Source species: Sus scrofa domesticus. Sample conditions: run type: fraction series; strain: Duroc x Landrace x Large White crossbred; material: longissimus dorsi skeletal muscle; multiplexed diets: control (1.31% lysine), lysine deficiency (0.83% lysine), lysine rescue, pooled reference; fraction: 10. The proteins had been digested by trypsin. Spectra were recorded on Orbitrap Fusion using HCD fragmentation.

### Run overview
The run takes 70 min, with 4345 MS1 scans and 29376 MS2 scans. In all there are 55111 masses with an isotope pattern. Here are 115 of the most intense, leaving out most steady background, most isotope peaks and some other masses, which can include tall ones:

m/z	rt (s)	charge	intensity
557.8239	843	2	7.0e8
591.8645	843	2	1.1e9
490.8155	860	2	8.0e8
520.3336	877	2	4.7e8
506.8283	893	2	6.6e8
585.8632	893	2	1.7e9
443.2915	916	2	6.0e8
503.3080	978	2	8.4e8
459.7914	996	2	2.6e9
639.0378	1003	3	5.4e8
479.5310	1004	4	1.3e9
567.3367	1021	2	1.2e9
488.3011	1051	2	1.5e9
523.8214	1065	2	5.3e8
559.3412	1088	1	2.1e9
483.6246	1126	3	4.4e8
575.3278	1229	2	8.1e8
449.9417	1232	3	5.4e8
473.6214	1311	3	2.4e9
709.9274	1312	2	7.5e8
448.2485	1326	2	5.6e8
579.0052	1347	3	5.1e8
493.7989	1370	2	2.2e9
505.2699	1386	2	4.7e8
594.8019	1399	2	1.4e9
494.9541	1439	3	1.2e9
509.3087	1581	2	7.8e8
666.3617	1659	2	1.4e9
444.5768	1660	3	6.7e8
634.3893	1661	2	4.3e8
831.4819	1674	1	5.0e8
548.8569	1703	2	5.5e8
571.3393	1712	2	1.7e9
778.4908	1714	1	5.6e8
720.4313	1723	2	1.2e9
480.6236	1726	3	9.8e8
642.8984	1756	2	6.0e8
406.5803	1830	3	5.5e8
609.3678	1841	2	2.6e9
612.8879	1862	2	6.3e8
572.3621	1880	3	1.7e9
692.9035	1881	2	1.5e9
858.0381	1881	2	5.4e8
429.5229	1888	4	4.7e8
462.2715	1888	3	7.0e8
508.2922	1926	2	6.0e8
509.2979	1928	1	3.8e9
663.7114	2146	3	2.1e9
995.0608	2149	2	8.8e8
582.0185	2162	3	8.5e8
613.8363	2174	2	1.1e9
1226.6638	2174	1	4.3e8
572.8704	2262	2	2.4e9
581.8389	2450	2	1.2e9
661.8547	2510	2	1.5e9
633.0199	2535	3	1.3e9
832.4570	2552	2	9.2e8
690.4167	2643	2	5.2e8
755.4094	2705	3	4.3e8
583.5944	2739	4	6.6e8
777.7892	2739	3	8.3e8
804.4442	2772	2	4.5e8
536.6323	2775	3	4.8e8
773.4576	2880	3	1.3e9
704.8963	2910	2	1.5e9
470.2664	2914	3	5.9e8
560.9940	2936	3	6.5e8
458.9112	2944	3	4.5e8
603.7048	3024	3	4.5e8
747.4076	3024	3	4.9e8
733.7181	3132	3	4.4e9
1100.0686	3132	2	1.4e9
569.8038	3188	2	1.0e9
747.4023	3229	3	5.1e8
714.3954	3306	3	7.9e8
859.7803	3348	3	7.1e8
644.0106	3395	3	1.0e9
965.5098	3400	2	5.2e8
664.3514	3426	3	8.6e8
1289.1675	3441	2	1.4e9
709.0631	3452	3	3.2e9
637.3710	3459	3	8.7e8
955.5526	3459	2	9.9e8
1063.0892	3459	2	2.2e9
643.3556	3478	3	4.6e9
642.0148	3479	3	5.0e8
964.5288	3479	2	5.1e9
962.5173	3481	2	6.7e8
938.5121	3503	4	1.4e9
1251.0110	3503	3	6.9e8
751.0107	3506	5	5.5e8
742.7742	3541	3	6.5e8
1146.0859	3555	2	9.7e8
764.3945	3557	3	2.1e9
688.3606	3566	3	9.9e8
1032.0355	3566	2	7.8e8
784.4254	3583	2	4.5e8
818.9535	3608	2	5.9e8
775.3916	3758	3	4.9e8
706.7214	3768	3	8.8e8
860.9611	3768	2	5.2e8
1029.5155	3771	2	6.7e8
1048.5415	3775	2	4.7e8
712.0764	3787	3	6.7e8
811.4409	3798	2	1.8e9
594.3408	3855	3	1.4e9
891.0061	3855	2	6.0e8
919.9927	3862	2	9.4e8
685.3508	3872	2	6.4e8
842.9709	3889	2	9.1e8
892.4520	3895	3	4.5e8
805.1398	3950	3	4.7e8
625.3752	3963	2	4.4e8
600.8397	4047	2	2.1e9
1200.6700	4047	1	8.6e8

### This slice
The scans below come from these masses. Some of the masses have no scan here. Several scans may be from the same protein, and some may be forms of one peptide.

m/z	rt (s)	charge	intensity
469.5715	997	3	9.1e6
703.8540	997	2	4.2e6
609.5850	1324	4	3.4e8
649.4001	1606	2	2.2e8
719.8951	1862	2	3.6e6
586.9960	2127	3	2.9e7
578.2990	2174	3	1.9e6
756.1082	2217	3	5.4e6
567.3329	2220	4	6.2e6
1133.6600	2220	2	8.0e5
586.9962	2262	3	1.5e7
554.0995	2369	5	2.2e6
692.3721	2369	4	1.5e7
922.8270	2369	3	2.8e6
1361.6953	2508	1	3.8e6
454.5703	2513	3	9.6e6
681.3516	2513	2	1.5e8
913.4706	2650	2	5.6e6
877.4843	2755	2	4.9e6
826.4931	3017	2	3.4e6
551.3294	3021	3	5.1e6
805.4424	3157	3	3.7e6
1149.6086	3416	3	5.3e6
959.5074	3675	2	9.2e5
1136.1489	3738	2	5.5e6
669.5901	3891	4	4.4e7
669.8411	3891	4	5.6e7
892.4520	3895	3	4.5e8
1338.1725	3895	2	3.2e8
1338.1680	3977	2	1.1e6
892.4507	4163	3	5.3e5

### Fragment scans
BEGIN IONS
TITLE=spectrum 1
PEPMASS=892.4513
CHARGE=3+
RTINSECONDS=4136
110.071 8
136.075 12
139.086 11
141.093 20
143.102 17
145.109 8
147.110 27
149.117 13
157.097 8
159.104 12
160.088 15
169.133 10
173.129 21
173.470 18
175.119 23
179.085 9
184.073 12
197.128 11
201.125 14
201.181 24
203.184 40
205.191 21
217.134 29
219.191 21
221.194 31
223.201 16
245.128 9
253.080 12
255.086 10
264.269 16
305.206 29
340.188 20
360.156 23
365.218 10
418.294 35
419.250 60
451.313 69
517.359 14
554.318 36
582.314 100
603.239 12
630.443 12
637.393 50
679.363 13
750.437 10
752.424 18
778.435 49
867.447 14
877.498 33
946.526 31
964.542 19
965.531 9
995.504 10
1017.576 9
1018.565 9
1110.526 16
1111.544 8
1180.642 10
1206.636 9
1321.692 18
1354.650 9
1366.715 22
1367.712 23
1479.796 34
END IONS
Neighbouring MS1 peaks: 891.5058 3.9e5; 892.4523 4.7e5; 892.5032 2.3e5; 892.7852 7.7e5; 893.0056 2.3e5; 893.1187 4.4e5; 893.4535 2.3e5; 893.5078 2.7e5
Fragment annotation: 136.075 imm Y | 169.133 internal-PV-CO | 197.128 internal-PV | 217.134 internal-PF-CO | 245.128 internal-PF | 360.156 internal-DPF | 419.250 b1 | 451.313 y1 | 554.318 a2 | 582.314 b2 | 603.239 internal-PFDQD | 637.393 y2 | 679.363 b3 | 750.437 a4 | 752.424 y3 | 778.435 b4 | 867.447 y4 | 877.498 b5 | 946.526 b6-H2O | 964.542 b6 | 995.504 y5 | 1110.526 y6 | 1206.636 b8 | 1321.692 b9 | 1354.650 y8
Top hit: [+304.2054]-NYPVVSIEDPFDQDDWK[+304.2054] [99%]
Source protein: Beta-enolase (ENO3, Q1KYT0)

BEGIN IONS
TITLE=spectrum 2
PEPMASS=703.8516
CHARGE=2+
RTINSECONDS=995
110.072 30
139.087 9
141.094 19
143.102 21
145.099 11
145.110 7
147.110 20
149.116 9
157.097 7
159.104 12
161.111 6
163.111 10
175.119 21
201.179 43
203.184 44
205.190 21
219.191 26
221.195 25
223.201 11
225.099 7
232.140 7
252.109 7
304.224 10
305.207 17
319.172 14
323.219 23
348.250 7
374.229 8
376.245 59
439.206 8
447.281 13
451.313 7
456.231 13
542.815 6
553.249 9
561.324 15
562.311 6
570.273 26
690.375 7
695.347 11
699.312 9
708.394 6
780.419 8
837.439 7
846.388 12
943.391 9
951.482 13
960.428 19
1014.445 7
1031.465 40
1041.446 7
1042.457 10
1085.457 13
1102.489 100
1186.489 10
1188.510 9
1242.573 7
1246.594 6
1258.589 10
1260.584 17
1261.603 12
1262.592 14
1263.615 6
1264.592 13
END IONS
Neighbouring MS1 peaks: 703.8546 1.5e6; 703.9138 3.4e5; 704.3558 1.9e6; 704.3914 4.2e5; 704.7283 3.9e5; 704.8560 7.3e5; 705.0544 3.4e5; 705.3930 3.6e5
Fragment annotation: 110.072 imm H | 175.119 y1 | 232.140 y2 | 319.172 y3 | 348.250 a1 | 376.245 b1 | 439.206 y4-NH3 | 447.281 b2 | 456.231 y4 | 553.249 y5-NH3 | 561.324 b3 | 570.273 y5 | 695.347 prec-NH3^2+ | 699.312 y6 | 708.394 b4 | 837.439 b5 | 846.388 y7 | 943.391 y8-NH3 | 951.482 b6 | 960.428 y8 | 1014.445 y9-NH3 | 1031.465 y9
Top hit: [+304.2054]-AANFENHSGR [99%]
Source protein: Vinculin (VCL, P26234)

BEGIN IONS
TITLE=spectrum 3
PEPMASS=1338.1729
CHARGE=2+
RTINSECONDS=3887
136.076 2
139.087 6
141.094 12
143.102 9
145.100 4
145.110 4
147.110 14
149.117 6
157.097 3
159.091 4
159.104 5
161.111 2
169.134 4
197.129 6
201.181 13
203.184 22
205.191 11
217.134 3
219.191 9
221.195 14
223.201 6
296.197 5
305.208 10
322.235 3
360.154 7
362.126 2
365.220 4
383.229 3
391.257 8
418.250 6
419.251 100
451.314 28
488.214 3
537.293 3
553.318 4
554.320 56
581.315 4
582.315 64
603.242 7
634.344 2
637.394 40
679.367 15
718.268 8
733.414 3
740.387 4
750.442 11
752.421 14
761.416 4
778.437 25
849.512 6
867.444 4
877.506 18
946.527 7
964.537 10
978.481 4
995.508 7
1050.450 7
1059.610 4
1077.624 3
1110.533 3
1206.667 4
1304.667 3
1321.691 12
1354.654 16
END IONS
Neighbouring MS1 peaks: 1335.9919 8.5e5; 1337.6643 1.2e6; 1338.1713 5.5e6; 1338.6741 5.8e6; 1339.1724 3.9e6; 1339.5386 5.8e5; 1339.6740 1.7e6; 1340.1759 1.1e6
Same neutral mass as scan 1, in a different charge state, but 4 min earlier. Recurring here: scan 1's b9, y1, y2, y3, y4, y5, y6 and y8.
Fragment annotation: 136.076 imm Y | 159.091 imm W | 169.134 internal-PV-CO | 197.129 internal-PV | 296.197 internal-PVV | 360.154 internal-DPF | 383.229 internal-PVVS | 391.257 a1 | 419.251 b1 | 451.314 y1 | 488.214 internal-PFDQ | 554.320 a2 | 582.315 b2 | 603.242 internal-PFDQD | 637.394 y2 | 679.367 b3 | 718.268 internal-PFDQDD | 750.442 a4 | 752.421 y3 | 761.416 b4-NH3 | 778.437 b4 | 849.512 a5 | 867.444 y4 | 877.506 b5 | 946.527 b6-H2O | 964.537 b6 | 978.481 y5-NH3 | 995.508 y5 | 1059.610 b7-H2O | 1077.624 b7 | 1110.533 y6 | 1206.667 b8 | 1304.667 b9-NH3 | 1321.691 b9 | 1354.654 y8
Top hit: [+304.2054]-NYPVVSIEDPFDQDDWK[+304.2054] [99%]
Source protein: Beta-enolase (ENO3, Q1KYT0)

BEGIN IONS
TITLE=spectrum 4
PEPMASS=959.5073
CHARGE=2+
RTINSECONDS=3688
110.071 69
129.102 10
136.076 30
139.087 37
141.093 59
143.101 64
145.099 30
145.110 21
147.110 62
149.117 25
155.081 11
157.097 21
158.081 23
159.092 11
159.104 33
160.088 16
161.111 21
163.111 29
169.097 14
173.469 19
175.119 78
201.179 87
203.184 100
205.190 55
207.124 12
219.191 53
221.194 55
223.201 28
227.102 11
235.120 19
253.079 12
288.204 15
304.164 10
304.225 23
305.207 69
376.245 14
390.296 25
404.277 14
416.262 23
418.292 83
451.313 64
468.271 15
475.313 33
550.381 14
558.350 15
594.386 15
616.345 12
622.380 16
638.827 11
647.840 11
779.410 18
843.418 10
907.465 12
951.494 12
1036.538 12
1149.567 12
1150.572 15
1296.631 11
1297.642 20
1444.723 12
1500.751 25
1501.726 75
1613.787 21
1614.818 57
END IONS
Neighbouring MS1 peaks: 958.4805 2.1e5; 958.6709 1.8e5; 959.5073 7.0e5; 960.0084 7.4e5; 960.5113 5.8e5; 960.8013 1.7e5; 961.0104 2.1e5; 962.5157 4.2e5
Fragment annotation: 136.076 imm Y | 175.119 y1 | 288.204 y2 | 390.296 a1 | 416.262 y3 | 418.292 b1 | 475.313 b2 | 594.386 a3 | 616.345 y5 | 622.380 b3 | 779.410 y6 | 907.465 y7 | 1149.567 y9 | 1150.572 y9 iso1 | 1296.631 y10 | 1500.751 y12 | 1613.787 b11-NH3
Top hit: [+304.2054]-IGFFNQQYAEQLR [99%]
Source protein: ATP-binding cassette sub-family F member 1 (ABCF1, Q767L0)

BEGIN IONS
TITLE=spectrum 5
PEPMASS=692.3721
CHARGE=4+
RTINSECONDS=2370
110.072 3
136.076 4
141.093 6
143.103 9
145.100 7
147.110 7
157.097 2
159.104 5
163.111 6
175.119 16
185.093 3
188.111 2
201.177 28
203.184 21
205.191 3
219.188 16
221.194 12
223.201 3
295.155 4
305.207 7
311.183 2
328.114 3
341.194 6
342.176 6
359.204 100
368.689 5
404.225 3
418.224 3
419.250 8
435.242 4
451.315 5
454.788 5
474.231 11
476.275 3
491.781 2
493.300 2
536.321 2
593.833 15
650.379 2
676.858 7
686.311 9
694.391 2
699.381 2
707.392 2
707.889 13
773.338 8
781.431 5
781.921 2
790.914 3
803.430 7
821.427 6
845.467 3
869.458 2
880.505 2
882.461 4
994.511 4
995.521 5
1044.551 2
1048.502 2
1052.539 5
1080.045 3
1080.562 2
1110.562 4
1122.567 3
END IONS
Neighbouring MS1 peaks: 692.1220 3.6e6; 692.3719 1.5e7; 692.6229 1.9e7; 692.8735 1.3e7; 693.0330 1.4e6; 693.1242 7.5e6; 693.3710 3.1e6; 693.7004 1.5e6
Fragment annotation: 136.076 imm Y | 157.097 internal-SP-CO | 175.119 y1 | 185.093 internal-SP | 328.114 internal-PDD | 341.194 y3-H2O | 342.176 y3-NH3 | 359.204 y3 | 419.250 b1 | 454.788 b3^2+ | 474.231 y4 | 476.275 b2 | 536.321 b4^2+ | 593.833 b5^2+ | 650.379 b6^2+ | 676.858 y9^2+ | 686.311 y6 | 694.391 b10^3+ | 699.381 b7-NH3^2+ | 707.889 b7^2+ | 773.338 y7 | 781.431 b8^2+ | 781.921 y11-H2O^2+ | 790.914 y11^2+ | 803.430 b13^3+
Top hit: [+304.2054]-NGK[+304.2054]YDLDFK[+304.2054]SPDDPSR [99%]
Source protein: Beta-enolase (ENO3, Q1KYT0)

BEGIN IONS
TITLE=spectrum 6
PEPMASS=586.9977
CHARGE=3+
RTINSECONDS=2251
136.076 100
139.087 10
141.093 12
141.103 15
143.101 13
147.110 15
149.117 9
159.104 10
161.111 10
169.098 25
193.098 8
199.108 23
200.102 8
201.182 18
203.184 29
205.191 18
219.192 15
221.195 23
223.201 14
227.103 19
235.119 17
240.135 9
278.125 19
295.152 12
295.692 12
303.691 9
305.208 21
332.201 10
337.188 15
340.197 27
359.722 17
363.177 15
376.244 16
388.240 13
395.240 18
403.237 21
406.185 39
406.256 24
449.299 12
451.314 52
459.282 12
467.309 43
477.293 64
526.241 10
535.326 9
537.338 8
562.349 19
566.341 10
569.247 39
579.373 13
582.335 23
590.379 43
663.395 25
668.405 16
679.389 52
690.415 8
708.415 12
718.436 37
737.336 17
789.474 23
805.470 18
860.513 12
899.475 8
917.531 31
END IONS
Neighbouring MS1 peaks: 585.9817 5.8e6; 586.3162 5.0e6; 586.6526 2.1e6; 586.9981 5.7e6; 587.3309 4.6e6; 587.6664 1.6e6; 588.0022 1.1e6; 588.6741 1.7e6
Fragment annotation: 136.076 imm Y | 200.102 internal-AAG | 340.197 y3^2+ | 406.256 b1 | 449.299 a2 | 451.314 y1 | 459.282 b2-H2O | 477.293 b2 | 566.341 y2 | 590.379 b3 | 679.389 y3 | 718.436 b4 | 789.474 b5 | 860.513 b6 | 899.475 y5 | 917.531 b7
Top hit: [+304.2054]-TAIQAAGYP[+15.9949]DK[+304.2054] [75%]
Source protein: Beta-enolase (ENO3, Q1KYT0), if the peptide is right

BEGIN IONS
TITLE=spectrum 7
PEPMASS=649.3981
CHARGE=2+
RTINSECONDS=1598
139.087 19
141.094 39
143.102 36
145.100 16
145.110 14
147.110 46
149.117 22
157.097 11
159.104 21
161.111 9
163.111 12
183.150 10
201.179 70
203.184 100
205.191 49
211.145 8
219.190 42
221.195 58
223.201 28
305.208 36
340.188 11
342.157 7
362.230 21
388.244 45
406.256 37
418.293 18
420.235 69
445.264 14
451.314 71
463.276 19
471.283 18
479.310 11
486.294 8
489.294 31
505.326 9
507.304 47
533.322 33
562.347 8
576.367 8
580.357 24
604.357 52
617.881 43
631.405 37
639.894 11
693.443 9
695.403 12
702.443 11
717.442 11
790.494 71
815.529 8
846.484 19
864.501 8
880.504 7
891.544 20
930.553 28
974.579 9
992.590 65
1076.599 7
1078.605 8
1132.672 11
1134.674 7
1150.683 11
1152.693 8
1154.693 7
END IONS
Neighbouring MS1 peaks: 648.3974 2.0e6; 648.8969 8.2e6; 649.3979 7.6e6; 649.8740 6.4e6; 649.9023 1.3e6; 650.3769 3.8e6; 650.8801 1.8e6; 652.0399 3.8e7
Fragment annotation: 418.293 b1 | 451.314 y1 | 562.347 y2-H2O | 580.357 y2 | 880.504 y6
Top hit: [+304.2054]-LGATAEK[+304.2054] [85%]
Source protein: Vinculin (VCL, P26234)

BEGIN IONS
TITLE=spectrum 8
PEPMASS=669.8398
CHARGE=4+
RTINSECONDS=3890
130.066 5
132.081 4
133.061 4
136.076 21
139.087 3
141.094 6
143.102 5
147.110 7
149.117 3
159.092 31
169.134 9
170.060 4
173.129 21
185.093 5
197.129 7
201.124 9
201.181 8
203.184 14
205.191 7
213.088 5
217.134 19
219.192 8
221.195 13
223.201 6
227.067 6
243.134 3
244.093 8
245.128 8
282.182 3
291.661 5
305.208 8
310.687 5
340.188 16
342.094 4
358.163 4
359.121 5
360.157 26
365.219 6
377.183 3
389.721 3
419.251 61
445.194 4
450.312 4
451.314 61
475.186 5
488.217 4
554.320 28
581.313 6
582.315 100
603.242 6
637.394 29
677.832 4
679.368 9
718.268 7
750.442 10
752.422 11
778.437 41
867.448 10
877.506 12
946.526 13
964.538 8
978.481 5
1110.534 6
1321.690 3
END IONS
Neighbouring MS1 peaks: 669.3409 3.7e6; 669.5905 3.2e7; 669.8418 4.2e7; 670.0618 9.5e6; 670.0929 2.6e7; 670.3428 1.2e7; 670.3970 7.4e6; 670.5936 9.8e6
Fragment annotation: 136.076 imm Y | 159.092 imm W | 169.134 internal-PV-CO | 173.129 internal-SI-CO | 185.093 internal-DP-CO | 197.129 internal-PV | 201.124 internal-SI | 213.088 internal-DP | 217.134 internal-PF-CO | 243.134 internal-IE | 244.093 internal-DQ | 245.128 internal-PF | 310.687 y2-NH3^2+ | 359.121 internal-DQD | 360.157 internal-DPF | 419.251 b1 | 445.194 internal-SIED | 451.314 y1 | 554.320 a2 | 582.315 b2 | 603.242 internal-PFDQD | 637.394 y2 | 677.832 y8^2+ | 679.368 b3 | 718.268 internal-PFDQDD | 750.442 a4 | 752.422 y3 | 778.437 b4 | 867.448 y4 | 877.506 b5 | 946.526 b6-H2O | 964.538 b6 | 978.481 y5-NH3 | 1110.534 y6 | 1321.690 b9
Top hit: [+304.2054]-NYPVVSIEDPFDQDDWK[+304.2054] isolated at M+1 [99%]
Source protein: Beta-enolase (ENO3, Q1KYT0)

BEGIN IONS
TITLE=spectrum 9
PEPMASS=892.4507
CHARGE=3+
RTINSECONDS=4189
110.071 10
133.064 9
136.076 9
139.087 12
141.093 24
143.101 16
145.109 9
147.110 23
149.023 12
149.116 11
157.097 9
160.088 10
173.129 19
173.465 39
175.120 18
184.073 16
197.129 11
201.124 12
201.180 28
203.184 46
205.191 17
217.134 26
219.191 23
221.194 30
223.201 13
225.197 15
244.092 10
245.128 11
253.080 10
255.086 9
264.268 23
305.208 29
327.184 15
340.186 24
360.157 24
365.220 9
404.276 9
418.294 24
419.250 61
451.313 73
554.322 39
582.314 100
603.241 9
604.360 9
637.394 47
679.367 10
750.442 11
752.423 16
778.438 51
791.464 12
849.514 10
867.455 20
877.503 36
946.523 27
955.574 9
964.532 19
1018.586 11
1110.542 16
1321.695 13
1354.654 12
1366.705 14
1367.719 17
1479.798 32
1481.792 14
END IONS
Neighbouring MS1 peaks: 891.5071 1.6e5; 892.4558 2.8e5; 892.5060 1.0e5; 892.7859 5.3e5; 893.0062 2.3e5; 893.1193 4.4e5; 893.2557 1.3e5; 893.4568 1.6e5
The same neutral mass as scan 3, at another charge, but 5 min later. The peaks in common include scan 3's b6, b9, y1, y2, y3, y4, y6 and y8.
Fragment annotation: 136.076 imm Y | 173.129 internal-SI-CO | 197.129 internal-PV | 201.124 internal-SI | 217.134 internal-PF-CO | 244.092 internal-DQ | 245.128 internal-PF | 305.208 cleaved tag | 360.157 internal-DPF | 419.250 b1 | 451.313 y1 | 554.322 a2 | 582.314 b2 | 603.241 internal-PFDQD | 637.394 y2 | 679.367 b3 | 750.442 a4 | 752.423 y3 | 778.438 b4 | 849.514 a5 | 867.455 y4 | 877.503 b5 | 946.523 b6-H2O | 964.532 b6 | 1110.542 y6 | 1321.695 b9 | 1354.654 y8
Top hit: [+304.2054]-NYPVVSIEDPFDQDDWK[+304.2054] [99%]
Source protein: Beta-enolase (ENO3, Q1KYT0)

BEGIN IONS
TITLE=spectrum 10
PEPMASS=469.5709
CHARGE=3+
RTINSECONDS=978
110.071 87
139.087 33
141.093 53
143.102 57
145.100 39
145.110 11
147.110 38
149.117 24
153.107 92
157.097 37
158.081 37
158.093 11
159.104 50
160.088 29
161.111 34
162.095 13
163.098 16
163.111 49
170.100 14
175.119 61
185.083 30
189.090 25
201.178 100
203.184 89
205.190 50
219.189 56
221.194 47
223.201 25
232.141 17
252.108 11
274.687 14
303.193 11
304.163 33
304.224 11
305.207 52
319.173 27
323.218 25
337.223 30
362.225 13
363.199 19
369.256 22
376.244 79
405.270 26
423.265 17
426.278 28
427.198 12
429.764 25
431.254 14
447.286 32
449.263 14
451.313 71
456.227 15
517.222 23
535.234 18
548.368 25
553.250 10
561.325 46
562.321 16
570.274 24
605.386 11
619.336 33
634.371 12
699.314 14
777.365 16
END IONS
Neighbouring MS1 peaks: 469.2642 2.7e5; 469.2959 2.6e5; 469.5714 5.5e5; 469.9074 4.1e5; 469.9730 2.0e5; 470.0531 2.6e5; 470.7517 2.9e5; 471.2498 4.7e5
The same neutral mass as scan 2, in a different charge state and at about the same time. The peaks in common include that scan's b2, b3, y1, y2, y3, y4, y5 and y6.
Fragment annotation: 110.071 imm H | 158.093 y1-NH3 | 160.088 y3^2+ | 175.119 y1 | 232.141 y2 | 319.173 y3 | 376.244 b1 | 447.286 b2 | 456.227 y4 | 553.250 y5-NH3 | 561.325 b3 | 570.274 y5 | 699.314 y6
Top hit: [+304.2054]-AANFENHSGR [99%]
Source protein: Vinculin (VCL, P26234)

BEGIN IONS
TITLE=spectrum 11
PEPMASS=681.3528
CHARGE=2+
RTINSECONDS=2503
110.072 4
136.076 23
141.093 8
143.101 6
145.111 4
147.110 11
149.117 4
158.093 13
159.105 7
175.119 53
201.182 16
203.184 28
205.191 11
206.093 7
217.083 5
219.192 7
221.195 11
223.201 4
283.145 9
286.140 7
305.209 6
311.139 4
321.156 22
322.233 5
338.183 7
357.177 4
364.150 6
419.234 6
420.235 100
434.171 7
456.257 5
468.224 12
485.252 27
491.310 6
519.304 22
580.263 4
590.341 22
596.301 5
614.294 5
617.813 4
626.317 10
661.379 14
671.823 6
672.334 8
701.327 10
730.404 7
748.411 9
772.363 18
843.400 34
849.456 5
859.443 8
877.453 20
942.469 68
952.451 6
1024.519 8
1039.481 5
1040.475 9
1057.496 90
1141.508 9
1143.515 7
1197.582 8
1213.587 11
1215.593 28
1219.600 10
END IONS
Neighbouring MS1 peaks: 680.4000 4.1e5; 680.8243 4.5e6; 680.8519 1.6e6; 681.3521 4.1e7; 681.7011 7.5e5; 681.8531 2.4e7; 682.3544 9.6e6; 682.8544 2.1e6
Fragment annotation: 136.076 imm Y | 158.093 y1-NH3 | 175.119 y1 | 217.083 internal-SE | 283.145 internal-FY-CO | 311.139 internal-FY | 321.156 y2-NH3 | 338.183 y2 | 364.150 internal-SEF | 420.235 b1 | 468.224 y3-NH3 | 485.252 y3 | 491.310 a2 | 519.304 b2 | 590.341 b3 | 614.294 y4 | 661.379 b4 | 701.327 y5 | 730.404 b5-H2O | 748.411 b5 | 772.363 y6 | 843.400 y7 | 849.456 a6 | 859.443 b6-H2O | 877.453 b6 | 942.469 y8 | 1024.519 b7
Top hit: [+304.2054]-DVAASEFYR [99%]
Source protein: Beta-enolase (ENO3, Q1KYT0)

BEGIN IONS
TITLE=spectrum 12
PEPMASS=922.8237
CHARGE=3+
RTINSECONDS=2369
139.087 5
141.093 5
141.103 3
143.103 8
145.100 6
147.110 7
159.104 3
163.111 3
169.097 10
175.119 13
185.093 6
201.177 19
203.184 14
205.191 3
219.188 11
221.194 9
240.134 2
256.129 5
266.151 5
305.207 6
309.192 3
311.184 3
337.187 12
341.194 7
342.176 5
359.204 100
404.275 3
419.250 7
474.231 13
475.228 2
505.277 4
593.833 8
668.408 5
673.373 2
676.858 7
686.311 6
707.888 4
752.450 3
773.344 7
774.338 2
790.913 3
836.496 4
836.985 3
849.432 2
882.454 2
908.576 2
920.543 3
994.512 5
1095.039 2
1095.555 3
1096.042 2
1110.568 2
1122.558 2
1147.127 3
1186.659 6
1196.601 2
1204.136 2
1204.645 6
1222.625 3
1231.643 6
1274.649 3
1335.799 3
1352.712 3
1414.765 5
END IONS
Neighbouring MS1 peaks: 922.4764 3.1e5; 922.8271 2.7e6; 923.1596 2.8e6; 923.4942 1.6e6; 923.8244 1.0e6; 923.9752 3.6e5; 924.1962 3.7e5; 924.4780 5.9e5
The same neutral mass as scan 5, in a different charge state and at about the same time. Recurring here: that scan's b7^2+, y1, y3, y4, y6, y7, y9^2+ and y11^2+.
Fragment annotation: 175.119 y1 | 185.093 internal-SP | 341.194 y3-H2O | 342.176 y3-NH3 | 359.204 y3 | 419.250 b1 | 474.231 y4 | 593.833 b5^2+ | 676.858 y9^2+ | 686.311 y6 | 707.888 b7^2+ | 773.344 y7 | 790.913 y11^2+ | 908.576 b3 | 1147.127 b12^2+ | 1186.659 b5 | 1204.645 b13^2+ | 1352.712 y9 | 1414.765 b7
Top hit: [+304.2054]-NGK[+304.2054]YDLDFK[+304.2054]SPDDPSR [99%]
Source protein: Beta-enolase (ENO3, Q1KYT0)

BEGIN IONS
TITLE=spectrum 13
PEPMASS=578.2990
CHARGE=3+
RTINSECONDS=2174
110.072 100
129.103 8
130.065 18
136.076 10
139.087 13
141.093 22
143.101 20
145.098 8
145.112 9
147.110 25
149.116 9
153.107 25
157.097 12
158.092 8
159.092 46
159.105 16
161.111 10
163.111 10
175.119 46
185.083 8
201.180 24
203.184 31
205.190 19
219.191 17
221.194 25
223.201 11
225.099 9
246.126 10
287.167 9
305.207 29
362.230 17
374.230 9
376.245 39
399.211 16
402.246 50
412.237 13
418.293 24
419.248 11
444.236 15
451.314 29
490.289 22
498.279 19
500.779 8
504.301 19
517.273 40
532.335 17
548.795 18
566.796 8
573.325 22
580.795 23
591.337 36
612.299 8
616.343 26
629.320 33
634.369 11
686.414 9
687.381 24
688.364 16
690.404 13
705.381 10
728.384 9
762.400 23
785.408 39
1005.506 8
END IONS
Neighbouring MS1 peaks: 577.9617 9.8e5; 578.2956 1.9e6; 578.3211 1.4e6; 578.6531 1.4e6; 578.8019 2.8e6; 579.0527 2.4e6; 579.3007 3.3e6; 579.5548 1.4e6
Fragment annotation: 110.072 imm H | 129.103 internal-GV-CO | 157.097 internal-GV | 158.092 y1-NH3 | 159.092 imm W | 175.119 y1 | 225.099 internal-SH | 376.245 b1 | 399.211 y3 | 498.279 y4 | 504.301 b2 | 573.325 b3-H2O | 591.337 b3 | 612.299 y5-NH3 | 629.320 y5 | 687.381 b4-H2O | 688.364 b4-NH3 | 705.381 b4 | 728.384 y6 | 762.400 b5 | 785.408 y7 | 1005.506 b7
Top hit: [+304.2054]-AQSNGWGVMVSHR [99%]
Source protein: Beta-enolase (ENO3, Q1KYT0)

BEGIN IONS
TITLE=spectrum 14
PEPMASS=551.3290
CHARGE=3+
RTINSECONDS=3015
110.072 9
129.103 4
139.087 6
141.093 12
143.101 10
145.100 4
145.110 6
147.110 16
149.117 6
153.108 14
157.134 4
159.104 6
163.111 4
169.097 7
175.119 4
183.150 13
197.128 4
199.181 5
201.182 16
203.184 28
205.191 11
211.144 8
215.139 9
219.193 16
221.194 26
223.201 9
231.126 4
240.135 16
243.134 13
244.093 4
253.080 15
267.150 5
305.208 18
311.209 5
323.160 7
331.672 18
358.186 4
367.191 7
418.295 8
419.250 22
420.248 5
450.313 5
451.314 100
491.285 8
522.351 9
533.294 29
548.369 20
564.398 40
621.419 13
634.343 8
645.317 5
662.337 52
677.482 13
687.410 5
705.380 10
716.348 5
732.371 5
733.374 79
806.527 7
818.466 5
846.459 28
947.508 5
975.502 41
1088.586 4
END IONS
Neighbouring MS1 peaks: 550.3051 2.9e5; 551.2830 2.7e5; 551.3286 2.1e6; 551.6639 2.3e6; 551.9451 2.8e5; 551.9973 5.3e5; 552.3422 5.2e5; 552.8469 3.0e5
Fragment annotation: 215.139 internal-LE-CO | 243.134 internal-LE | 244.093 internal-NE | 419.250 b1 | 451.314 y1 | 533.294 b2 | 564.398 y2 | 634.343 a3 | 645.317 b3-NH3 | 662.337 b3 | 677.482 y3 | 705.380 a4 | 716.348 b4-NH3 | 733.374 b4 | 806.527 y4 | 818.466 a5 | 846.459 b5 | 947.508 a6 | 975.502 b6 | 1088.586 b7
Top hit: [+304.2054]-NNEALELLK[+304.2054] [99%]
Source protein: Beta-enolase (ENO3, Q1KYT0)

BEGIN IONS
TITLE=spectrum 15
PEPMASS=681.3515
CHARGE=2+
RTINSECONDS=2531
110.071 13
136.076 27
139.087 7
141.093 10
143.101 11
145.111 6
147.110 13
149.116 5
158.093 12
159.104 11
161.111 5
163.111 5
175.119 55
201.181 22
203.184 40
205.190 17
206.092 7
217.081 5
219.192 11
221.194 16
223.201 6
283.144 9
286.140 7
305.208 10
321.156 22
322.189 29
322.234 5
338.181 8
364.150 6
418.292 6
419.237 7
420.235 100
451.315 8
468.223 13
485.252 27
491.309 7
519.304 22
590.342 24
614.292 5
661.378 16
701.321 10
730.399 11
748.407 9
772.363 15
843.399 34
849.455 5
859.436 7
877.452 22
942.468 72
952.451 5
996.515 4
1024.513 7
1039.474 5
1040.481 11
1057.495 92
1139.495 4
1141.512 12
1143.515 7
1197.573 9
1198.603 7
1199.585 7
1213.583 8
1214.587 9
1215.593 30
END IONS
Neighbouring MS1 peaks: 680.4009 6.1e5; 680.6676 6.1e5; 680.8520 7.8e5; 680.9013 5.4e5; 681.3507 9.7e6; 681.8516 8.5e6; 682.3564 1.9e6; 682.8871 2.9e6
The same precursor as scan 11 and at about the same time. Recurring here: that scan's y1, y2, y3, y4, y5, y6, y7 and y8.
Fragment annotation: 136.076 imm Y | 158.093 y1-NH3 | 175.119 y1 | 217.081 internal-SE | 321.156 y2-NH3 | 338.181 y2 | 364.150 internal-SEF | 420.235 b1 | 468.223 y3-NH3 | 485.252 y3 | 491.309 a2 | 519.304 b2 | 590.342 b3 | 614.292 y4 | 661.378 b4 | 701.321 y5 | 730.399 b5-H2O | 748.407 b5 | 772.363 y6 | 843.399 y7 | 849.455 a6 | 859.436 b6-H2O | 877.452 b6 | 942.468 y8 | 1024.513 b7
Top hit: [+304.2054]-DVAASEFYR [99%]
Source protein: Beta-enolase (ENO3, Q1KYT0)

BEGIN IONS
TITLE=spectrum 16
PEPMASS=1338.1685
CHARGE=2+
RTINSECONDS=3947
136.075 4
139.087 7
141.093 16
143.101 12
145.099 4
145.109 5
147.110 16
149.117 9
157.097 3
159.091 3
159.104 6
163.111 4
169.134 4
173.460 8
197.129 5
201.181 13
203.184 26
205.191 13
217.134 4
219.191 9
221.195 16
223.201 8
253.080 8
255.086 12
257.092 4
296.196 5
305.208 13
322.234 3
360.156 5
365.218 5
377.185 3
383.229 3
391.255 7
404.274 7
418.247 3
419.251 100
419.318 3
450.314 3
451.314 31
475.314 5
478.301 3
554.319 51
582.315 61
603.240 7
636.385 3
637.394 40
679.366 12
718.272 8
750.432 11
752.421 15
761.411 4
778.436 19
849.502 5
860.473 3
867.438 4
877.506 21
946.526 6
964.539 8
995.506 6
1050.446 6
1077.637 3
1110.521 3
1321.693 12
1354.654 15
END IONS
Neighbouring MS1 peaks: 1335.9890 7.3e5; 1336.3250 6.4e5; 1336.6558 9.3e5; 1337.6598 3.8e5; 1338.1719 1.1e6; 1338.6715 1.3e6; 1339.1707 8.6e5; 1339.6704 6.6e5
The same neutral mass as scan 9, at another charge, but 4 min earlier. Recurring here: that scan's b6, b9, y1, y2, y3, y4, y6 and y8.
Fragment annotation: 136.075 imm Y | 159.091 imm W | 169.134 internal-PV-CO | 197.129 internal-PV | 296.196 internal-PVV | 305.208 cleaved tag | 360.156 internal-DPF | 383.229 internal-PVVS | 391.255 a1 | 419.251 b1 | 451.314 y1 | 554.319 a2 | 582.315 b2 | 603.240 internal-PFDQD | 637.394 y2 | 679.366 b3 | 752.421 y3 | 761.411 b4-NH3 | 778.436 b4 | 860.473 b5-NH3 | 867.438 y4 | 877.506 b5 | 946.526 b6-H2O | 964.539 b6 | 995.506 y5 | 1077.637 b7 | 1110.521 y6 | 1321.693 b9 | 1354.654 y8
Top hit: [+304.2054]-NYPVVSIEDPFDQDDWK[+304.2054] [99%]
Source protein: Beta-enolase (ENO3, Q1KYT0)

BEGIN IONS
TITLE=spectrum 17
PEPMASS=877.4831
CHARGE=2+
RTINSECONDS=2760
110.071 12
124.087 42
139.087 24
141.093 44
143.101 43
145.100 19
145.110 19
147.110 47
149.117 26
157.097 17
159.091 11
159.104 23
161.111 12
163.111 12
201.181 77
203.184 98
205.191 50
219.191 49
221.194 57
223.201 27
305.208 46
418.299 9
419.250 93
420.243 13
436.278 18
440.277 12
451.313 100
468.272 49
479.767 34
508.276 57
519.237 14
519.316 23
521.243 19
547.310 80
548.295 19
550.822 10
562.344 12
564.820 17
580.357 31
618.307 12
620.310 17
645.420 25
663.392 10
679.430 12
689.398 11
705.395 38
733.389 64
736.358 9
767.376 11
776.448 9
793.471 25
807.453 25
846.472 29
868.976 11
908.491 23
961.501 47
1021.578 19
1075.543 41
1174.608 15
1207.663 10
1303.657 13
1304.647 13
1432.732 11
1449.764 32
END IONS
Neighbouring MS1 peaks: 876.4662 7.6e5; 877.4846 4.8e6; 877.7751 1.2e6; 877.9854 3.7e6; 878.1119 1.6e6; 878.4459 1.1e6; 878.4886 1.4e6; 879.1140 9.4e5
Fragment annotation: 159.091 imm W | 419.250 b1 | 451.313 y1 | 519.316 a2 | 547.310 b2 | 562.344 y2-H2O | 580.357 y2 | 679.430 y3 | 705.395 a3 | 733.389 b3 | 776.448 y4-NH3 | 793.471 y4 | 846.472 b4 | 868.976 prec-NH3^2+ | 908.491 y5 | 961.501 b5 | 1021.578 y6 | 1075.543 b6 | 1174.608 b7 | 1207.663 y7 | 1303.657 b8
Top hit: [+304.2054]-NQWIDNVEK[+304.2054] [99%]
Source protein: Vinculin (VCL, P26234)

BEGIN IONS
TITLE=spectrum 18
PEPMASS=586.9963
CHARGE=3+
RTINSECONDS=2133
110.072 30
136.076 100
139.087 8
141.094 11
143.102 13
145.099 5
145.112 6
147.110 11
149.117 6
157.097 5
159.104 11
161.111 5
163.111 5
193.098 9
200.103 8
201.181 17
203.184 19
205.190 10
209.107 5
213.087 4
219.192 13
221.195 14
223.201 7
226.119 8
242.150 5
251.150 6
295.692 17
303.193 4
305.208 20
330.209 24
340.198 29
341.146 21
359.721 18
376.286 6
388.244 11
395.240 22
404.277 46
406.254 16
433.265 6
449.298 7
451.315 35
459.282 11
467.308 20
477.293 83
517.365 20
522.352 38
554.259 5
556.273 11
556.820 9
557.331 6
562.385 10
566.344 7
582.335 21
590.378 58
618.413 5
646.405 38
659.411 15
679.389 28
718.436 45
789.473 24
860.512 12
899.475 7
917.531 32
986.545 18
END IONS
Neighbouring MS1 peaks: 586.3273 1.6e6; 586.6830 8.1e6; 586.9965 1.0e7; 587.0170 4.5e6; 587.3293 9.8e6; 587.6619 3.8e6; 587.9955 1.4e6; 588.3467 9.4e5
Fragment annotation: 136.076 imm Y | 200.103 internal-QA | 242.150 internal-IQ | 340.198 y3^2+ | 406.254 b1 | 449.298 a2 | 451.315 y1 | 459.282 b2-H2O | 477.293 b2 | 562.385 a3 | 566.344 y2 | 590.378 b3 | 679.389 y3 | 718.436 b4 | 789.473 b5 | 860.512 b6 | 899.475 y5 | 917.531 b7
Top hit: [+304.2054]-TAIQAAGYP[+15.9949]DK[+304.2054] [70%]
Source protein: Beta-enolase (ENO3, Q1KYT0), if the peptide is right

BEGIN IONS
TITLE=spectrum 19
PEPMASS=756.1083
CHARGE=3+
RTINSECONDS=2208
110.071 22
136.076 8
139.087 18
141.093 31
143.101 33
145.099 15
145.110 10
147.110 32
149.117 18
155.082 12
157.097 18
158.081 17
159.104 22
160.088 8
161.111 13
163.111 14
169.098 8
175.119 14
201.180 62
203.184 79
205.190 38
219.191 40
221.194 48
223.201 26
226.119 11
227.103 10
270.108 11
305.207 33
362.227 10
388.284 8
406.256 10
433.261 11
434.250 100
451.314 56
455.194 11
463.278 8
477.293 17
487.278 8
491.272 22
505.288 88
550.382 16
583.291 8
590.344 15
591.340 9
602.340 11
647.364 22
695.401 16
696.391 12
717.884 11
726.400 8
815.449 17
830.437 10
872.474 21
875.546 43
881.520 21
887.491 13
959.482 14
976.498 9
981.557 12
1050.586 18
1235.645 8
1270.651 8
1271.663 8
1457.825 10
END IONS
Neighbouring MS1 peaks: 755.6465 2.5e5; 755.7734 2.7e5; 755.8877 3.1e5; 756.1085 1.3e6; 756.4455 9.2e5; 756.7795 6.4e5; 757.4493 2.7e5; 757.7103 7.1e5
Fragment annotation: 406.256 a1 | 434.250 b1 | 451.314 y1 | 455.194 internal-PPME | 477.293 a2 | 487.278 b2-H2O | 505.288 b2 | 550.382 y2 | 602.340 b3 | 696.391 b7^2+ | 830.437 b5 | 875.546 y5 | 881.520 y10^2+ | 887.491 internal-PPMEK[+304.2054] | 959.482 b6
Top hit: [+304.2054]-EAPPMEK[+304.2054]PEVVK[+304.2054] [99%]
Source protein: Small ribosomal subunit protein uS19 (RPS15, P62844)

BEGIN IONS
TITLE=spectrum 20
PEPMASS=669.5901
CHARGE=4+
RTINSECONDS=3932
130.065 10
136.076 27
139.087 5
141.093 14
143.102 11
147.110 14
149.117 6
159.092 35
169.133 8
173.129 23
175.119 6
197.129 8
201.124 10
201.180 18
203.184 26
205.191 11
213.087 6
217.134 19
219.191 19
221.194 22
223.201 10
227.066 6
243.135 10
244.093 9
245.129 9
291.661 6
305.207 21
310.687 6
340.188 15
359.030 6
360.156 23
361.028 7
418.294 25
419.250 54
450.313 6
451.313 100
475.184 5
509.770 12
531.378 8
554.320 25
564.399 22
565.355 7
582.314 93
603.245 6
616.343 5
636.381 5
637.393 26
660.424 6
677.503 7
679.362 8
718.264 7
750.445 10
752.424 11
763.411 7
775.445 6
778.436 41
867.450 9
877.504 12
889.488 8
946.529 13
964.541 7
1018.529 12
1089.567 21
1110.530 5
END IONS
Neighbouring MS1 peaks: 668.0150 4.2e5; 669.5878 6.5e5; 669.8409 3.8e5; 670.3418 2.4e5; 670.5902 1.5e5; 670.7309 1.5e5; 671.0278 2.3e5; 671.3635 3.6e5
Same neutral mass as scan 3, in a different charge state. The peaks in common include that scan's b4, b5, b6, y1, y2, y3, y4 and y6.
Fragment annotation: 136.076 imm Y | 159.092 imm W | 169.133 internal-PV-CO | 173.129 internal-SI-CO | 197.129 internal-PV | 201.124 internal-SI | 213.087 internal-DP | 217.134 internal-PF-CO | 243.135 internal-IE | 244.093 internal-DQ | 245.129 internal-PF | 310.687 y2-NH3^2+ | 419.250 b1 | 451.313 y1 | 554.320 a2 | 582.314 b2 | 637.393 y2 | 679.362 b3 | 718.264 internal-PFDQDD | 750.445 a4 | 752.424 y3 | 778.436 b4 | 867.450 y4 | 877.504 b5 | 946.529 b6-H2O | 964.541 b6 | 1110.530 y6
Top hit: [+304.2054]-NYPVVSIEDPFDQDDWK[+304.2054] [99%]
Source protein: Beta-enolase (ENO3, Q1KYT0)

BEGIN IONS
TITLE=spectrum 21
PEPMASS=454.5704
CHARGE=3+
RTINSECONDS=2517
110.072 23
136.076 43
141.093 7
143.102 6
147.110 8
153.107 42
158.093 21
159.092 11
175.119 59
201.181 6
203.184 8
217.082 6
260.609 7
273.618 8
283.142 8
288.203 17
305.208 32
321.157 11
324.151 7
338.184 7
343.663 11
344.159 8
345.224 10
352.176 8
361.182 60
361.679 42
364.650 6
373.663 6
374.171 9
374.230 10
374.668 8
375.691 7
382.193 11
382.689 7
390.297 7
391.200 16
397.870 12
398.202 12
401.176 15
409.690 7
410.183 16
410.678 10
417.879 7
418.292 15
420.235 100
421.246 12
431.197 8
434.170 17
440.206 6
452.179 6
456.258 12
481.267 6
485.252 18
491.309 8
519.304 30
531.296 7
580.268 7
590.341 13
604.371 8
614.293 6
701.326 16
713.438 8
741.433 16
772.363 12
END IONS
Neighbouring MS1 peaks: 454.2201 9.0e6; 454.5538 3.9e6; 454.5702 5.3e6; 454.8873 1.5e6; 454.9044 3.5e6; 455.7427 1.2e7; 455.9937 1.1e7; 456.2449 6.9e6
The same neutral mass as scan 15, in a different charge state and at about the same time. Shared peaks include scan 15's b2, b3, y1, y2, y3, y4, y5 and y6.
Fragment annotation: 136.076 imm Y | 158.093 y1-NH3 | 175.119 y1 | 321.157 y2-NH3 | 338.184 y2 | 420.235 b1 | 485.252 y3 | 491.309 a2 | 519.304 b2 | 590.341 b3 | 614.293 y4 | 701.326 y5 | 772.363 y6
Top hit: [+304.2054]-DVAASEFYR [99%]
Source protein: Beta-enolase (ENO3, Q1KYT0)

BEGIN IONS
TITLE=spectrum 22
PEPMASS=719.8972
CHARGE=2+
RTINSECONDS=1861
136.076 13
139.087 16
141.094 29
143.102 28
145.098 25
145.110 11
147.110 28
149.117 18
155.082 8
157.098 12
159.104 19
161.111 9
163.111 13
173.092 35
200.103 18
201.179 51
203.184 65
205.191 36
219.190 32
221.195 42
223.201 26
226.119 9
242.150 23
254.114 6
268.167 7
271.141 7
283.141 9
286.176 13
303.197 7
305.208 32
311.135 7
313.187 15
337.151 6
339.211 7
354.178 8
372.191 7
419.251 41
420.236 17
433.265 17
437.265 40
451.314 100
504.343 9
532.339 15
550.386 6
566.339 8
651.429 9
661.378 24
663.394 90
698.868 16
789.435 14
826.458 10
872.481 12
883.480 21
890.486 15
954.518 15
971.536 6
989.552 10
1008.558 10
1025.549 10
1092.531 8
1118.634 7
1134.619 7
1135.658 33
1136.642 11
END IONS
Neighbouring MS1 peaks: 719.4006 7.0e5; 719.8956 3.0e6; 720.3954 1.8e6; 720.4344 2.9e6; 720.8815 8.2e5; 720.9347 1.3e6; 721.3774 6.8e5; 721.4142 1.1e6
Fragment annotation: 136.076 imm Y | 145.098 a2 | 155.082 b2-H2O | 173.092 b2 | 200.103 internal-AAG | 268.167 b3-H2O | 271.141 internal-QAA | 286.176 b3 | 313.187 internal-AIQ | 451.314 y1 | 566.339 y2 | 663.394 y3 | 826.458 y4 | 883.480 y5 | 954.518 y6 | 1025.549 y7
Top hit: TAIQAAGYPDK[+304.2054] [99%]
Source protein: Beta-enolase (ENO3, Q1KYT0)

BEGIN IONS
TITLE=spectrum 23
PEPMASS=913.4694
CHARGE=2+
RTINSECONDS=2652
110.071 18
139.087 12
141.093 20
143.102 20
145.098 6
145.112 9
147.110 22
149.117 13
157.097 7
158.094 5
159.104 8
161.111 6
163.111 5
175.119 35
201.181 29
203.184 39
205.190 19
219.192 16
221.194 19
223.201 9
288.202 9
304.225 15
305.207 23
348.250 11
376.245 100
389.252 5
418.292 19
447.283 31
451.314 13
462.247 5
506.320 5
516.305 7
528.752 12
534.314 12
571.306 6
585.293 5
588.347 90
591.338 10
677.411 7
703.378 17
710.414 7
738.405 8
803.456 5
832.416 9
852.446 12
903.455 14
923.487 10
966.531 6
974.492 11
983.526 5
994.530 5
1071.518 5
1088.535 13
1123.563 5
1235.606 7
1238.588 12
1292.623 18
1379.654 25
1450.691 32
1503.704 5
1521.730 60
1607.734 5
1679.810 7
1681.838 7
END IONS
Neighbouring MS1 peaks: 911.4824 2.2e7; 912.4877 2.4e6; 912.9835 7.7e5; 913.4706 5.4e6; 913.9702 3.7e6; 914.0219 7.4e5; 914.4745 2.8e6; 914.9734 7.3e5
Fragment annotation: 158.094 y1-NH3 | 175.119 y1 | 288.202 y2 | 348.250 a1 | 376.245 b1 | 389.252 y3 | 447.283 b2 | 506.320 a3 | 516.305 b3-H2O | 534.314 b3 | 588.347 y5 | 591.338 b4 | 703.378 y6 | 710.414 a5 | 738.405 b5 | 832.416 y7 | 852.446 b6 | 903.455 y8 | 923.487 b7 | 966.531 a8 | 974.492 y9 | 994.530 b8 | 1071.518 y10-NH3 | 1088.535 y10 | 1123.563 b9 | 1235.606 y11 | 1238.588 b10 | 1292.623 y12 | 1379.654 y13 | 1450.691 y14 | 1521.730 b13-NH3
Top hit: [+304.2054]-AASGFNAAEDAQTLR [99%]
Source protein: Annexin A4 (ANXA4, P08132)

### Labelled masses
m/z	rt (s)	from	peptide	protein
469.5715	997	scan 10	[+304.2054]-AANFENHSGR	VCL
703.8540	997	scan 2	[+304.2054]-AANFENHSGR	VCL
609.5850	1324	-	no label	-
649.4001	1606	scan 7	[+304.2054]-LGATAEK[+304.2054]	VCL
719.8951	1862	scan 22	TAIQAAGYPDK[+304.2054]	ENO3
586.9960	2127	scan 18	[+304.2054]-TAIQAAGYP[+15.9949]DK[+304.2054] (uncertain)	ENO3, if the peptide is right
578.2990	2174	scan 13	[+304.2054]-AQSNGWGVMVSHR	ENO3
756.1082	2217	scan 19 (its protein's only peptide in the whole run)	[+304.2054]-EAPPMEK[+304.2054]PEVVK[+304.2054]	RPS15 (rests on one peptide)
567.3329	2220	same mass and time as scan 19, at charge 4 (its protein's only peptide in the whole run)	[+304.2054]-EAPPMEK[+304.2054]PEVVK[+304.2054]	RPS15 (rests on one peptide)
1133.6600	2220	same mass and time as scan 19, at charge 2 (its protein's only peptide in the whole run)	[+304.2054]-EAPPMEK[+304.2054]PEVVK[+304.2054]	RPS15 (rests on one peptide)
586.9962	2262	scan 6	[+304.2054]-TAIQAAGYP[+15.9949]DK[+304.2054] (uncertain)	ENO3, if the peptide is right
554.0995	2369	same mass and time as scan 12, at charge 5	[+304.2054]-NGK[+304.2054]YDLDFK[+304.2054]SPDDPSR	ENO3
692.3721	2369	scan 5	[+304.2054]-NGK[+304.2054]YDLDFK[+304.2054]SPDDPSR	ENO3
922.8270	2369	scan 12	[+304.2054]-NGK[+304.2054]YDLDFK[+304.2054]SPDDPSR	ENO3
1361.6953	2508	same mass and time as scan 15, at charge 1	[+304.2054]-DVAASEFYR	ENO3
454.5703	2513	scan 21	[+304.2054]-DVAASEFYR	ENO3
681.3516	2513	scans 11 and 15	[+304.2054]-DVAASEFYR	ENO3
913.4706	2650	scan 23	[+304.2054]-AASGFNAAEDAQTLR	ANXA4
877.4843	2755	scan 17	[+304.2054]-NQWIDNVEK[+304.2054]	VCL
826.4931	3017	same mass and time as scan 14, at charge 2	[+304.2054]-NNEALELLK[+304.2054]	ENO3
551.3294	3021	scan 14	[+304.2054]-NNEALELLK[+304.2054]	ENO3
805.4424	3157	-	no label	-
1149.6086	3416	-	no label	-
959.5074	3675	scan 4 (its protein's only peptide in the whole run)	[+304.2054]-IGFFNQQYAEQLR	ABCF1 (rests on one peptide)
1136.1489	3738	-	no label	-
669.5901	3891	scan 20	[+304.2054]-NYPVVSIEDPFDQDDWK[+304.2054]	ENO3
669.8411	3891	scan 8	[+304.2054]-NYPVVSIEDPFDQDDWK[+304.2054] isolated at M+1	ENO3
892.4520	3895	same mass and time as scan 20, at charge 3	[+304.2054]-NYPVVSIEDPFDQDDWK[+304.2054]	ENO3
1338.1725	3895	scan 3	[+304.2054]-NYPVVSIEDPFDQDDWK[+304.2054]	ENO3
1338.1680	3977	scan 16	[+304.2054]-NYPVVSIEDPFDQDDWK[+304.2054]	ENO3
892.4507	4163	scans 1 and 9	[+304.2054]-NYPVVSIEDPFDQDDWK[+304.2054]	ENO3

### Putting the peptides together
- Scans 1, 3, 5, 8, 9, 11, 12, 13, 14, 15, 16, 20, 21 and 22: 6 peptides of Beta-enolase (ENO3, Q1KYT0). These scans cover residues 220-239, 245-269, 286-302 and 360-372 of its 434 residues. Scans 6 and 18 may belong here too.
- Scans 2, 7, 10 and 17: 3 peptides of Vinculin (VCL, P26234). These scans cover residues 631-647 and 701-709 of its 1135 residues.